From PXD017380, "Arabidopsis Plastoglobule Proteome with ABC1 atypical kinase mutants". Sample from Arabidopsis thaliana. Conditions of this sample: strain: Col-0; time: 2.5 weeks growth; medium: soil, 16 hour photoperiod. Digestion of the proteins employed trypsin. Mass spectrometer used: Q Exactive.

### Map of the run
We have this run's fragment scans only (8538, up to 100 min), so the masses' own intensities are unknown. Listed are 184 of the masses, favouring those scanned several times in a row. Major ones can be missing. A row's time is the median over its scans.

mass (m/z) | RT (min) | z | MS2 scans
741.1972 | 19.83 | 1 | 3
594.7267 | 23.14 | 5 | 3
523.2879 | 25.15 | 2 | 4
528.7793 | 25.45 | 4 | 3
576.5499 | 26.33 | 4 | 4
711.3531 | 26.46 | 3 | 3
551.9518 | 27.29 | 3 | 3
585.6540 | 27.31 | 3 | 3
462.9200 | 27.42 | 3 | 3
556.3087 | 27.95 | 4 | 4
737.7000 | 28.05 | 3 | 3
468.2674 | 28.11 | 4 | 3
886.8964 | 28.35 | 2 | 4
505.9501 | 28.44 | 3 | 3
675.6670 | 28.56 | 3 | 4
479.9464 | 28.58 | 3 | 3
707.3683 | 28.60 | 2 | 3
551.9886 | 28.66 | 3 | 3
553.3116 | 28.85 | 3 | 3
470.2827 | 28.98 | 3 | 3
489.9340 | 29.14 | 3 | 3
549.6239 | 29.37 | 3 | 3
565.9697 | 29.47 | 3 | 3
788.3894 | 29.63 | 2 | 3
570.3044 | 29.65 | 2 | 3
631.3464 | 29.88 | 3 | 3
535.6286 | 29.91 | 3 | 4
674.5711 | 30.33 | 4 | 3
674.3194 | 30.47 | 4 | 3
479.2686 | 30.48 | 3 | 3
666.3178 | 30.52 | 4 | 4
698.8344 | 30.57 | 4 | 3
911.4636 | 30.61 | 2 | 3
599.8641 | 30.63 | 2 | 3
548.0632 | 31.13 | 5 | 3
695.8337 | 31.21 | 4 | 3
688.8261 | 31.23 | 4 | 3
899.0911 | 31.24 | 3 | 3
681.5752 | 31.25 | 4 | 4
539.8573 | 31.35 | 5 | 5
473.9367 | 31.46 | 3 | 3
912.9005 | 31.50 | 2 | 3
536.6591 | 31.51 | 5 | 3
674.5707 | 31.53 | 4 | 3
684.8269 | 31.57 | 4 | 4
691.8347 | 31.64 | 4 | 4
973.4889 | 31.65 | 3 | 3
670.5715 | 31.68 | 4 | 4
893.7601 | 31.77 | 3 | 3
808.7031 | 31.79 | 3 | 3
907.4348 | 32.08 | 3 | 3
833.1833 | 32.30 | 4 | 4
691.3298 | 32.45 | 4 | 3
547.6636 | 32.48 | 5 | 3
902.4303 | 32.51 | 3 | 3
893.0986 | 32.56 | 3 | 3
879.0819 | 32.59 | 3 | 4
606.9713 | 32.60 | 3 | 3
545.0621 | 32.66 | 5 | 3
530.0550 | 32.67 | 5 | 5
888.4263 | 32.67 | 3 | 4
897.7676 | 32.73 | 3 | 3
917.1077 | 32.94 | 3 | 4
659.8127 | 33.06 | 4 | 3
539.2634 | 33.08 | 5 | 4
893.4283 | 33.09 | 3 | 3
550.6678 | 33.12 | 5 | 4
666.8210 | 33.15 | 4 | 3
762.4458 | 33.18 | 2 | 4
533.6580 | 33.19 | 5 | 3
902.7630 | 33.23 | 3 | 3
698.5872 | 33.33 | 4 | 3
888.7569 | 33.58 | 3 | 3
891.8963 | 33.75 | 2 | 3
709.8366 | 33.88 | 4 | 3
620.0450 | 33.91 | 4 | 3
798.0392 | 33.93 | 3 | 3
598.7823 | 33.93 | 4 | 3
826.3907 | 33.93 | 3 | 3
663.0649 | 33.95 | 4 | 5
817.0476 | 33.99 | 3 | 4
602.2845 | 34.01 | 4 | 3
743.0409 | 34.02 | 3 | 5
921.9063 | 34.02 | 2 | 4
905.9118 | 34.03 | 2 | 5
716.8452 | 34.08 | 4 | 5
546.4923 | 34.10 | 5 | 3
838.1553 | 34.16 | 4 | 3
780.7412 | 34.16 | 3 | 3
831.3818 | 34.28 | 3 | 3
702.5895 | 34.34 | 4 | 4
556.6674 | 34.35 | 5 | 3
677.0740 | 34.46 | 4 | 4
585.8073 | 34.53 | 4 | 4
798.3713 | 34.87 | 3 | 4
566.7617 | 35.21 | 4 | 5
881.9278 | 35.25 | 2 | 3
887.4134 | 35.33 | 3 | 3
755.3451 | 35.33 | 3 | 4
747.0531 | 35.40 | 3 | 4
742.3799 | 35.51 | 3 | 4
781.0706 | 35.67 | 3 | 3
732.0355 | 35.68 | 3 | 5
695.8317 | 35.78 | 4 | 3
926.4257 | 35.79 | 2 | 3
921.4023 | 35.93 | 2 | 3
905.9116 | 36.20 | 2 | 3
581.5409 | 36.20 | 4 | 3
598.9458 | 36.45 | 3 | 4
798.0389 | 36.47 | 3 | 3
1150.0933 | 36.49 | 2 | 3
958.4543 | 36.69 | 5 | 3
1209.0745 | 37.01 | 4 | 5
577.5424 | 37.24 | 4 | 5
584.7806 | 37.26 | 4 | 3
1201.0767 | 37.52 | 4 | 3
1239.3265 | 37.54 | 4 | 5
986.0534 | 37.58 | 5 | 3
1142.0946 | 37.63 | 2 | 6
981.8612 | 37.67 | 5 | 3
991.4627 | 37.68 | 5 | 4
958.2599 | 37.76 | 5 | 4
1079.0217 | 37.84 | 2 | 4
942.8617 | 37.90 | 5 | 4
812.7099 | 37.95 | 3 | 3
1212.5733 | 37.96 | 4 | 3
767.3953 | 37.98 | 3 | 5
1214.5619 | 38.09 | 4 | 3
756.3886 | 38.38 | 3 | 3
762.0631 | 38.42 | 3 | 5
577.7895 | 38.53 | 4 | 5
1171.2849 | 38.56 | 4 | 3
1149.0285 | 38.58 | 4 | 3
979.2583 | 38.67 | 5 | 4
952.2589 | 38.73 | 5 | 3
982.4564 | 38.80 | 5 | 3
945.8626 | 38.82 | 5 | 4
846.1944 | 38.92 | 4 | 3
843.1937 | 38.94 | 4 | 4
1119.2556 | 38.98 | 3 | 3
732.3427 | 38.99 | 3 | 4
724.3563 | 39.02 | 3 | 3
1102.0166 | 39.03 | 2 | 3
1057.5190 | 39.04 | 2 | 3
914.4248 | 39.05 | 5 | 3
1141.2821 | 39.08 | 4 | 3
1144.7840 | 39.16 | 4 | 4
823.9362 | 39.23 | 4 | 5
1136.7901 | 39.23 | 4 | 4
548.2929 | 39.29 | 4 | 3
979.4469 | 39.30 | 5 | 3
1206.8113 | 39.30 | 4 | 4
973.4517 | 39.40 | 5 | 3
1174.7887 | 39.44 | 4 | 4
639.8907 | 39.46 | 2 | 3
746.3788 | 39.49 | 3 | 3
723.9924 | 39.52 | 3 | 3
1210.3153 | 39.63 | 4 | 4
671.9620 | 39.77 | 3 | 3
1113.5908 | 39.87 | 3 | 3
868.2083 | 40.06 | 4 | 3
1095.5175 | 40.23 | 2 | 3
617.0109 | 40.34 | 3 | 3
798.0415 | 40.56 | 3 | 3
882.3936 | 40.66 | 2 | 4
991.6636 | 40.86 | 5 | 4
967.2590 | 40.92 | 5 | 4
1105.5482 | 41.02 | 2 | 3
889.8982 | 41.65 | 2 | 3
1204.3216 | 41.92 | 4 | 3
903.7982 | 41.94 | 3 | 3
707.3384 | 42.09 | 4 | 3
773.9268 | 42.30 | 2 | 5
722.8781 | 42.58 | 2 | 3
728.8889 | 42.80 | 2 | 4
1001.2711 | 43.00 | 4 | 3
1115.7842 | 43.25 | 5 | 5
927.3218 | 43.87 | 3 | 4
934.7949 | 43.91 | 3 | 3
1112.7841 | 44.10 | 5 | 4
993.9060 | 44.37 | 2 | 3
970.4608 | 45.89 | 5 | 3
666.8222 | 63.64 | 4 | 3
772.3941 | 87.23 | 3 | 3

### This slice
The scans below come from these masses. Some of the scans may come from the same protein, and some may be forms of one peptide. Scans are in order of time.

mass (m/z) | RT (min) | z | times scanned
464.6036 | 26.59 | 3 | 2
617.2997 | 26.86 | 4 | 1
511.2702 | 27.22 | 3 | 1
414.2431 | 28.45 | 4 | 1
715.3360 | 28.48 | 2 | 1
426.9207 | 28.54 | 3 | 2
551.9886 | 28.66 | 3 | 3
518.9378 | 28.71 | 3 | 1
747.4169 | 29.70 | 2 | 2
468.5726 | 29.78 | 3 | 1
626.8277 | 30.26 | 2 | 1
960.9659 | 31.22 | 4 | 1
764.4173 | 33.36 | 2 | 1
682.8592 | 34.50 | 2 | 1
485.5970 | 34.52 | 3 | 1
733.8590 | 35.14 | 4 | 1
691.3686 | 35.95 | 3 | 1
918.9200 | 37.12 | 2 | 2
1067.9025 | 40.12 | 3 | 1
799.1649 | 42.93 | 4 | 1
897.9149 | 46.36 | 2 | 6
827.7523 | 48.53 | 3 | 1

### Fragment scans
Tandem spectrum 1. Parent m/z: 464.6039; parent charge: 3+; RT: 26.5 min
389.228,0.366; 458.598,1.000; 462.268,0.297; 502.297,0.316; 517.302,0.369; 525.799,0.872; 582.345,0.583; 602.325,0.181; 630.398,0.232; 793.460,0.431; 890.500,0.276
Proposed peptide: EVIEKYKIDVR - 99%
Protein: Assimilatory sulfite reductase (ferredoxin), chloroplastic (SIR, Q9LZ66)
Assignments: y4 = 502.297, y5 = 630.398, y6 = 793.460, y8^2+ = 525.799, y9^2+ = 582.345, b7 = 890.500, parent-18^3+ = 458.598

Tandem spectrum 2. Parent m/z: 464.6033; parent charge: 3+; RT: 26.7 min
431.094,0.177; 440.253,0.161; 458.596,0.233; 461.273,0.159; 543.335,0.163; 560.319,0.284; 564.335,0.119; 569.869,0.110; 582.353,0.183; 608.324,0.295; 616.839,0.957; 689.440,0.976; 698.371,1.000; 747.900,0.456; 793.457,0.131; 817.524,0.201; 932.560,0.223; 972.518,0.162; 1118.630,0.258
Proposed peptide: EVIEKYKIDVR - 90%
Protein: Assimilatory sulfite reductase (ferredoxin), chloroplastic (SIR, Q9LZ66)
Assignments: y6 = 793.457, y7^2+ = 461.273, y9^2+ = 582.353, b9 = 1118.630, parent-18^3+ = 458.596

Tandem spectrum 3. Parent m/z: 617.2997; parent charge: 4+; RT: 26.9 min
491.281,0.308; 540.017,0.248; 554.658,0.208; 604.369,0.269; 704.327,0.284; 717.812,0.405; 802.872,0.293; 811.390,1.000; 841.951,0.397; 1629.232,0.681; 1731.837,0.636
Proposed peptide: KTDSIENSSHDGYLGEELSKEK - 60%
Protein: Alpha/beta-Hydrolases superfamily protein (At2g03140, A0A1P8B118), if the peptide is right
Assignments: y4 = 491.281, y5 = 604.369, b13^2+ = 717.812, b15^2+ = 802.872

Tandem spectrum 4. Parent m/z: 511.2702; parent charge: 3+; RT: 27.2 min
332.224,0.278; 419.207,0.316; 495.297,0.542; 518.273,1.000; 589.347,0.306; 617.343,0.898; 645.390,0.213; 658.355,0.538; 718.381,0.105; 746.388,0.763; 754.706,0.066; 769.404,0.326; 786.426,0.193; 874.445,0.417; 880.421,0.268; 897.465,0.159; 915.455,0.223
Proposed peptide: FRDVVEQYYGKK - 99%
Protein: Assimilatory sulfite reductase (ferredoxin), chloroplastic (SIR, Q9LZ66)
Assignments: y3 = 332.224, y4 = 495.297, y5 = 658.355, y6 = 786.426, y7 = 915.455, b3 = 419.207, b4 = 518.273, b5 = 617.343, b6 = 746.388, b7 = 874.445, a5 = 589.347

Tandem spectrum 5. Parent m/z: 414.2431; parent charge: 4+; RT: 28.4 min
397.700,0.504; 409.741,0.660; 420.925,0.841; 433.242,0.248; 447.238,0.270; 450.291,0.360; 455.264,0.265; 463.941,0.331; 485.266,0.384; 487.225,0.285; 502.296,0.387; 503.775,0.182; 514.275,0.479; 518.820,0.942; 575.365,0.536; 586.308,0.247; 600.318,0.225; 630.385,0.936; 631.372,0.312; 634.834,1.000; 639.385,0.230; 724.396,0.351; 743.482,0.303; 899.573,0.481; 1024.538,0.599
Proposed peptide: QTFQLHGVLKQNLK - 99%
Protein: Assimilatory sulfite reductase (ferredoxin), chloroplastic (SIR, Q9LZ66)
Assignments: y4 = 502.296, y5 = 630.385, y6 = 743.482, y8 = 899.573, y8^2+ = 450.291, y9^2+ = 518.820, y10^2+ = 575.365, y11^2+ = 639.385, b9 = 1024.538, y4-17 = 485.266, b4-18 = 487.225, b5-18 = 600.318, b7-18^2+ = 397.700, b8-18^2+ = 447.238, b9-18^2+ = 503.775, parent-18^4+ = 409.741

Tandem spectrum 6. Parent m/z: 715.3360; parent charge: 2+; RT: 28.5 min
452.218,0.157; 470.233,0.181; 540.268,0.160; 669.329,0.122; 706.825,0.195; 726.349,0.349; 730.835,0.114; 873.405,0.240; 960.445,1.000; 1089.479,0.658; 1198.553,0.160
Proposed peptide: [-17.0265]-QTKESFGEYTTR - 99%
Protein: Assimilatory sulfite reductase (ferredoxin), chloroplastic (SIR, Q9LZ66)
Assignments: y4 = 540.268, y5 = 669.329, y6 = 726.349, y7 = 873.405, y8 = 960.445, y9 = 1089.479, b4 = 470.233, b4-18 = 452.218, parent-17^2+ = 706.825

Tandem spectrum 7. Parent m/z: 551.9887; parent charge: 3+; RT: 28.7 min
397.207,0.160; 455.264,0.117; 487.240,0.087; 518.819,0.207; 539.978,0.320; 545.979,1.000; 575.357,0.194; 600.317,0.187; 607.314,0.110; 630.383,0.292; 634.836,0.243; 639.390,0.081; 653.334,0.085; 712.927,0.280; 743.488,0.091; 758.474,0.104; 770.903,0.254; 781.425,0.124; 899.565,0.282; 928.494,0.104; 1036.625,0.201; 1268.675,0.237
The same neutral mass as scan 5, at another charge and at about the same time. Recurring here: scan 5's y5, y6, y8, y9^2+, y10^2+ and y11^2+.
Proposed peptide: QTFQLHGVLKQNLK - 99%
Protein: Assimilatory sulfite reductase (ferredoxin), chloroplastic (SIR, Q9LZ66)
Assignments: y5 = 630.383, y6 = 743.488, y8 = 899.565, y9 = 1036.625, y9^2+ = 518.819, y10^2+ = 575.357, y11^2+ = 639.390, y12^2+ = 712.927, b5-18 = 600.317, parent-18^3+ = 545.979

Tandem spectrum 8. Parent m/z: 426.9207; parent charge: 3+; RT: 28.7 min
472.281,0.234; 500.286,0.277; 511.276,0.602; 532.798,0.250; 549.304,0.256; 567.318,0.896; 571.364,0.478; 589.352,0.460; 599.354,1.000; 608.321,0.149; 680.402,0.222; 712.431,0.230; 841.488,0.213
Proposed peptide: TLREVIEKYK - 99%
Protein: Assimilatory sulfite reductase (ferredoxin), chloroplastic (SIR, Q9LZ66)
Assignments: y4 = 567.318, y5 = 680.402, y9^2+ = 589.352, b4 = 500.286, b5 = 599.354, b6 = 712.431, b7 = 841.488, y4-18 = 549.304, a5 = 571.364

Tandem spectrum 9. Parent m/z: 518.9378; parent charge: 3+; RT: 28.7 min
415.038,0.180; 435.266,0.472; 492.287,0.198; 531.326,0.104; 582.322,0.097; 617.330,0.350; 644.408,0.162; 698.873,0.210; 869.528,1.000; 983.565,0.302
Proposed peptide: SAYSYNPQIKDLR - 99%
Protein: Pentatricopeptide repeat-containing protein At5g46580, chloroplastic (At5g46580, Q9LS25)
Assignments: y4 = 531.326, y5 = 644.408, y7 = 869.528, y7^2+ = 435.266, y8 = 983.565, y8^2+ = 492.287, y10^2+ = 617.330, y11^2+ = 698.873, internal-PQIKD = 582.322

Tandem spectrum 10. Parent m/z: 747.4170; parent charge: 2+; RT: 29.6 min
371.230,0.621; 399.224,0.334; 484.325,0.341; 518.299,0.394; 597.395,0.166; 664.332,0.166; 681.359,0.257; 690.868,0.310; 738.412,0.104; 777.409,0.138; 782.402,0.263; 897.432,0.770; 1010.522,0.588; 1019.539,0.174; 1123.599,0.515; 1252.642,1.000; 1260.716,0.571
Proposed peptide: LKELIDTYKGVSQ - 99%
Protein: Assimilatory sulfite reductase (ferredoxin), chloroplastic (SIR, Q9LZ66)
Assignments: y5 = 518.299, y6 = 681.359, y7 = 782.402, y8 = 897.432, y9 = 1010.522, y10 = 1123.599, y11 = 1252.642, y12^2+ = 690.868, b3 = 371.230, b5 = 597.395, b11 = 1260.716, y6-17 = 664.332, parent-18^2+ = 738.412

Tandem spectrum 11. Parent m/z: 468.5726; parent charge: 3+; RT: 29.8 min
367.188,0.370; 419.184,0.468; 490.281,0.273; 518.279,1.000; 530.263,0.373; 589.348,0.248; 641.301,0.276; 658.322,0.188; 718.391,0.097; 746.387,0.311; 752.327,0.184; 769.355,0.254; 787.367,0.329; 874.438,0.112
Against scan 4, the neutral mass is about 128.09 Da lighter. Recurring here: scan 4's b4, b6 and b7. Moved by the same mass: scan 4's y5 to 530.263 (y4 here), y6 to 658.322 (y5 here), y7 to 787.367 (y6 here).
Proposed peptide: FRDVVEQYYGK - 90%
Protein: Assimilatory sulfite reductase (ferredoxin), chloroplastic (SIR, Q9LZ66)
Assignments: y4 = 530.263, y5 = 658.322, y6 = 787.367, b4 = 518.279, b6 = 746.387, b7 = 874.438, y5-17 = 641.301, y6-18 = 769.355, a4 = 490.281, a6 = 718.391

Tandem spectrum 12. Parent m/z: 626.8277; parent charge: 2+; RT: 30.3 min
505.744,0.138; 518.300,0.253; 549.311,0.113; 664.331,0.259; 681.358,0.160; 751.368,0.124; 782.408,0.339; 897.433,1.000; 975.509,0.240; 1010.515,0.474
Relative to scan 10, the neutral mass is about 241.18 Da lighter. Shared peaks include scan 10's y5, y6, y7, y8 and y9.
Proposed peptide: ELIDTYKGVSQ - 99%
Protein: Assimilatory sulfite reductase (ferredoxin), chloroplastic (SIR, Q9LZ66)
Assignments: y5 = 518.300, y6 = 681.358, y7 = 782.408, y8 = 897.433, y9 = 1010.515, y6-17 = 664.331

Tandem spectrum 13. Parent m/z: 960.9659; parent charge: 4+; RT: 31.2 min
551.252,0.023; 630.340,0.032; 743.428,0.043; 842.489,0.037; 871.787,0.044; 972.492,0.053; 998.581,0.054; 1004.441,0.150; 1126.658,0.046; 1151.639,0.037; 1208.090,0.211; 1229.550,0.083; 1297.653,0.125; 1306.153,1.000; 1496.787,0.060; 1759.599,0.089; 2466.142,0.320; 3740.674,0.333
Proposed peptide: ASDAKNDSTNPQPVGADDITSDGDKVDQGVVLAQQQR with an M+1 precursor - 90%
Protein: Alpha/beta-Hydrolases superfamily protein (At2g03140, A0A1P8B118)
Assignments: y5 = 630.340, y6 = 743.428, y7 = 842.489, y9 = 998.581, y10 = 1126.658, y18^2+ = 972.492, y23^2+ = 1208.090, y25^2+ = 1306.153, b10 = 1004.441, b11^2+ = 551.252, b12 = 1229.550, y25-17^2+ = 1297.653

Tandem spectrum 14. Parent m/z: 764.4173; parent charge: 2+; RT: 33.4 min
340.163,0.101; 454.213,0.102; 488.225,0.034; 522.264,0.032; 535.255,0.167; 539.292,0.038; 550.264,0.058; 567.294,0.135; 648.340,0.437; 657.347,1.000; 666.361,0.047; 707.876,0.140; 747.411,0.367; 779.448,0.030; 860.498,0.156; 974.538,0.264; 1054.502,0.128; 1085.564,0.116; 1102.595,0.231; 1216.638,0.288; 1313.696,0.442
Proposed peptide: ITPNQNIVLC[+57.0215]DIK - 99%
Protein: Assimilatory sulfite reductase (ferredoxin), chloroplastic (SIR, Q9LZ66)
Assignments: y4 = 535.255, y5 = 648.340, y6 = 747.411, y7 = 860.498, y8 = 974.538, y9 = 1102.595, y10 = 1216.638, y11 = 1313.696, y11^2+ = 657.347, y12^2+ = 707.876, y9-17 = 1085.564, internal-PNQ = 340.163, internal-PNQNI = 567.294, internal-PNQNIV = 666.361

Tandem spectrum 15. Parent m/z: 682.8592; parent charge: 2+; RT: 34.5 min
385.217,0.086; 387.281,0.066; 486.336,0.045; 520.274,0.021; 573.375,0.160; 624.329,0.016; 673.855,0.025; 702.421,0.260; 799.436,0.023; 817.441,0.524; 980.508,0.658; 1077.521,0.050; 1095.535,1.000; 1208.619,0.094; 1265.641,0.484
Proposed peptide: VGLDYDESVVIR - 99%
Protein: Assimilatory sulfite reductase (ferredoxin), chloroplastic (SIR, Q9LZ66)
Assignments: y4 = 486.336, y5 = 573.375, y6 = 702.421, y7 = 817.441, y8 = 980.508, y9 = 1095.535, y10 = 1208.619, y11 = 1265.641, b10 = 1077.521, y7-18 = 799.436, parent-18^2+ = 673.855

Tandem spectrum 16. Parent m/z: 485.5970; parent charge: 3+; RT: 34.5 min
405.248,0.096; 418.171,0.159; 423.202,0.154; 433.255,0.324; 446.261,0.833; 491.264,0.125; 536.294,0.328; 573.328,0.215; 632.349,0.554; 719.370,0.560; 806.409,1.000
Proposed peptide: MKYLISSWGIEK - 99%
Protein: Assimilatory sulfite reductase (ferredoxin), chloroplastic (SIR, Q9LZ66)
Assignments: y4 = 446.261, y5 = 632.349, y6 = 719.370, y7 = 806.409, b3 = 423.202, b4 = 536.294, internal-KYL = 405.248, internal-SSWG = 418.171

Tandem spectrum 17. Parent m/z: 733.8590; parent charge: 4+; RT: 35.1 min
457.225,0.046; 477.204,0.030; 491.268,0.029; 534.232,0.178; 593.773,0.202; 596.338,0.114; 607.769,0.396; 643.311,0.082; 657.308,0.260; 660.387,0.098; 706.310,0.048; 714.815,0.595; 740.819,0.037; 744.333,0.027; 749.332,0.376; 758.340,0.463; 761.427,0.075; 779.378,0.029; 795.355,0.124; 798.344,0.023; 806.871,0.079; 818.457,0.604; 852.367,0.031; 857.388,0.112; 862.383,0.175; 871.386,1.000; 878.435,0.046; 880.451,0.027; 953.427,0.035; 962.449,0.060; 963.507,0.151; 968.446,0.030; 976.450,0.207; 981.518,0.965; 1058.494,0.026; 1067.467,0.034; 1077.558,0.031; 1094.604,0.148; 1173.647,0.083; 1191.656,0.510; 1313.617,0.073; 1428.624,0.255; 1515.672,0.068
Proposed peptide: ARNDNSHGTNFVDSPEPIYGTQFLPR - 99%
Protein: Assimilatory sulfite reductase (ferredoxin), chloroplastic (SIR, Q9LZ66)
Assignments: y5 = 660.387, y6 = 761.427, y7 = 818.457, y8 = 981.518, y8^2+ = 491.268, y9 = 1094.604, y10 = 1191.656, y10^2+ = 596.338, b4 = 457.225, b7 = 795.355, b8 = 852.367, b9 = 953.427, b9^2+ = 477.204, b10 = 1067.467, b10^2+ = 534.232, b11^2+ = 607.769, b12 = 1313.617, b12^2+ = 657.308, b13 = 1428.624, b13^2+ = 714.815, b14 = 1515.672, b14^2+ = 758.340, b15^2+ = 806.871, b16^2+ = 871.386, b18^2+ = 976.450, y8-18 = 963.507, y9-17 = 1077.558, y10-18 = 1173.647, b13-17^2+ = 706.310, b14-18^2+ = 749.332, b15-17^2+ = 798.344, b16-18^2+ = 862.383

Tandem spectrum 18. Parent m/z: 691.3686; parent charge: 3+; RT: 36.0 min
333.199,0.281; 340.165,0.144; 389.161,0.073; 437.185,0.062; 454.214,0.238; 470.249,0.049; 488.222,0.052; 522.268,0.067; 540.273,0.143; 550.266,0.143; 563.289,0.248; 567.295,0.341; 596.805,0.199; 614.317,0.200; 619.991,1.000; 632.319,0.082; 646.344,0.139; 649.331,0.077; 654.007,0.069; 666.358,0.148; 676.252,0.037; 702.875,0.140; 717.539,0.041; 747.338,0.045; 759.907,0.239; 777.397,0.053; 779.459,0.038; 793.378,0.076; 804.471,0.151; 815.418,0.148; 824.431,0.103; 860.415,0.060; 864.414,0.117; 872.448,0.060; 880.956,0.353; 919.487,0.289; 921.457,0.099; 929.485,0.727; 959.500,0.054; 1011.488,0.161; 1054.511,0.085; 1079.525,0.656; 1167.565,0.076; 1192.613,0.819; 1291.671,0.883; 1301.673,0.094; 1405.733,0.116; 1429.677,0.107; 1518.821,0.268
Against scan 14, this peptide measures about 544.26 Da heavier. Moved by the same mass, divided by the ion's charge: that scan's y4 to 1079.525 (y8 here), y5 to 1192.613 (y9 here), y6 to 1291.671 (y10 here), y8 to 1518.821 (y12 here), y11^2+ to 929.485 (y15^2+ here).
Proposed peptide: ITPNQNIVLC[+57.0215]DIKTEWK - 99%
Protein: Assimilatory sulfite reductase (ferredoxin), chloroplastic (SIR, Q9LZ66)
Assignments: y2 = 333.199, y4 = 563.289, y6 = 804.471, y7 = 919.487, y8 = 1079.525, y8^2+ = 540.273, y9 = 1192.613, y9^2+ = 596.805, y10 = 1291.671, y10^2+ = 646.344, y11^2+ = 702.875, y12 = 1518.821, y12^2+ = 759.907, y14^2+ = 880.956, y15^2+ = 929.485, y15^3+ = 619.991, y13-17^2+ = 815.418, y14-17^2+ = 872.448, internal-PNQ = 340.165, internal-VLC[+57.0215]D = 488.222, internal-PNQNI = 567.295, internal-PNQNIV = 666.358

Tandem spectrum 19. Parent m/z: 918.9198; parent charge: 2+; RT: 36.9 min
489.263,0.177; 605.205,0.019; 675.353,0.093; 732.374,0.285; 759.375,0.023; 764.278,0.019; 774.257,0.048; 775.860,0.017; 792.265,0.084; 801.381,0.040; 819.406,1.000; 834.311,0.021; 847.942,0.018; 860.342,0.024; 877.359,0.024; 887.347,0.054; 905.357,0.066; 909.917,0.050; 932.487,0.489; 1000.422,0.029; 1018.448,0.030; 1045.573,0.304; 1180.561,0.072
Proposed peptide: unidentified

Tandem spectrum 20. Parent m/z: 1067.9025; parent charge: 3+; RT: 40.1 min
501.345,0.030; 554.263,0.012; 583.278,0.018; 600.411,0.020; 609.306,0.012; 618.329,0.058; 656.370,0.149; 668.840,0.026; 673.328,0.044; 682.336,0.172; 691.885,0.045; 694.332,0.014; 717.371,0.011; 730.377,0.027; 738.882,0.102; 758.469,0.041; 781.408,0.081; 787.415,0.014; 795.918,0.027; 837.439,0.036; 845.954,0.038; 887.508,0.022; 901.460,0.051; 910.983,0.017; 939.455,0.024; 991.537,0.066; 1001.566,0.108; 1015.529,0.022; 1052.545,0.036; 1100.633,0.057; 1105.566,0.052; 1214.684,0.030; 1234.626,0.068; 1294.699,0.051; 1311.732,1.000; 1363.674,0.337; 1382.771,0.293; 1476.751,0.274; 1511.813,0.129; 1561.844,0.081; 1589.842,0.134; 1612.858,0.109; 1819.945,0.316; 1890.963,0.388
Proposed peptide: SNFIRYPLNEELLTEAPNVNESAVQLIK - 99%
Protein: Assimilatory sulfite reductase (ferredoxin), chloroplastic (SIR, Q9LZ66)
Assignments: y4 = 501.345, y5 = 600.411, y7 = 758.469, y8 = 887.508, y9 = 1001.566, y10 = 1100.633, y11 = 1214.684, y12 = 1311.732, y12^2+ = 656.370, y13 = 1382.771, y13^2+ = 691.885, y14 = 1511.813, y15 = 1612.858, b5 = 618.329, b6 = 781.408, b8 = 991.537, b9 = 1105.566, b10 = 1234.626, b11 = 1363.674, b11^2+ = 682.336, b12 = 1476.751, b12^2+ = 738.882, b13 = 1589.842, b14^2+ = 845.954, b15 = 1819.945, b16 = 1890.963, y12-17 = 1294.699, b10-17^2+ = 609.306, b11-18^2+ = 673.328, b12-17^2+ = 730.377, b14-17^2+ = 837.439, b15-18^2+ = 901.460, a13 = 1561.844, internal-PNVNE = 554.263, internal-PLNEE = 583.278

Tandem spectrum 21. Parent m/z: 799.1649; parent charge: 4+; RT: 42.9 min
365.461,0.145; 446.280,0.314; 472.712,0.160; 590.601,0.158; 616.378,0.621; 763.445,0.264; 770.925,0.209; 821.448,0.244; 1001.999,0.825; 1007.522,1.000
Proposed peptide: TKNPSGKVPNQLYLTMDDLADEFGIGTLR - 90%
Protein: Assimilatory sulfite reductase (ferredoxin), chloroplastic (SIR, Q9LZ66)
Assignments: y4 = 446.280, y6 = 616.378, y7 = 763.445, y9 = 1007.522, b14^2+ = 770.925, b15^2+ = 821.448, b18^2+ = 1001.999

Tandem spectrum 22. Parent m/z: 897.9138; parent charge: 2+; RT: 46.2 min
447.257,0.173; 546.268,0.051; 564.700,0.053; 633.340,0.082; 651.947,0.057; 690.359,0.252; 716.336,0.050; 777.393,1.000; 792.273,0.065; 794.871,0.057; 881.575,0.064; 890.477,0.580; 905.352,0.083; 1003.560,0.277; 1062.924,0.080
Proposed peptide: unassigned

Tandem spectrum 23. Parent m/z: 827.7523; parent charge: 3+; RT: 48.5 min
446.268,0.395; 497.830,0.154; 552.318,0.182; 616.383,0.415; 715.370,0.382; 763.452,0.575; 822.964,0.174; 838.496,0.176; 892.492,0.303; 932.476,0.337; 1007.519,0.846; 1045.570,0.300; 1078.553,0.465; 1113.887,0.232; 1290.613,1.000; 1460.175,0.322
Compared with scan 21, this peptide measures about 712.40 Da lighter. Shared peaks include scan 21's y6, y7 and y9.
Proposed peptide: VPNQLYLTMDDLADEFGIGTLR - 90%
Protein: Assimilatory sulfite reductase (ferredoxin), chloroplastic (SIR, Q9LZ66)
Assignments: y4 = 446.268, y6 = 616.383, y7 = 763.452, y8 = 892.492, y9 = 1007.519, y10 = 1078.553, b5 = 552.318, b6 = 715.370, b11 = 1290.613

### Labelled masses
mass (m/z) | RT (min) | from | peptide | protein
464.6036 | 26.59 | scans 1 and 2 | EVIEKYKIDVR | SIR
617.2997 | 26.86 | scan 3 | KTDSIENSSHDGYLGEELSKEK (uncertain) | Alpha/beta-Hydrolases superfamily protein (A0A1P8B118), if the peptide is right
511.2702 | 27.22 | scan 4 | FRDVVEQYYGKK | SIR
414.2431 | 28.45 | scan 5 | QTFQLHGVLKQNLK | SIR
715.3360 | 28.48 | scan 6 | [-17.0265]-QTKESFGEYTTR | SIR
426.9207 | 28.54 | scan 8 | TLREVIEKYK | SIR
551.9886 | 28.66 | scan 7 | QTFQLHGVLKQNLK | SIR
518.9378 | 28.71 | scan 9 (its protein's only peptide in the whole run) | SAYSYNPQIKDLR | At5g46580 (rests on one peptide)
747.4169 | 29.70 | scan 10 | LKELIDTYKGVSQ | SIR
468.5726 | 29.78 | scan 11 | FRDVVEQYYGK | SIR
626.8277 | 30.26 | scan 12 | ELIDTYKGVSQ | SIR
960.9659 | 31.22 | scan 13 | ASDAKNDSTNPQPVGADDITSDGDKVDQGVVLAQQQR with an M+1 precursor | Alpha/beta-Hydrolases superfamily protein (A0A1P8B118)
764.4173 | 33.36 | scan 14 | ITPNQNIVLC[+57.0215]DIK | SIR
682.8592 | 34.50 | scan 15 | VGLDYDESVVIR | SIR
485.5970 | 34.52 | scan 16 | MKYLISSWGIEK | SIR
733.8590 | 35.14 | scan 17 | ARNDNSHGTNFVDSPEPIYGTQFLPR | SIR
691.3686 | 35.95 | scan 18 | ITPNQNIVLC[+57.0215]DIKTEWK | SIR
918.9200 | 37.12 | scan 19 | no label | -
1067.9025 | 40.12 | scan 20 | SNFIRYPLNEELLTEAPNVNESAVQLIK | SIR
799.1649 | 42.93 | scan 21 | TKNPSGKVPNQLYLTMDDLADEFGIGTLR | SIR
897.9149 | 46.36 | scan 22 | no label | -
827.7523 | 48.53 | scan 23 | VPNQLYLTMDDLADEFGIGTLR | SIR

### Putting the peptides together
- Scans 1, 2, 4, 5, 6, 7, 8, 10, 11, 12, 14, 15, 16, 17, 18, 20, 21 and 23: 16 peptides of Assimilatory sulfite reductase (ferredoxin), chloroplastic (SIR, Q9LZ66). These scans cover residues 84-111, 135-163, 168-181, 259-284, 378-401, 445-475, 534-545, 613-624 and 630-642 of its 642 residues.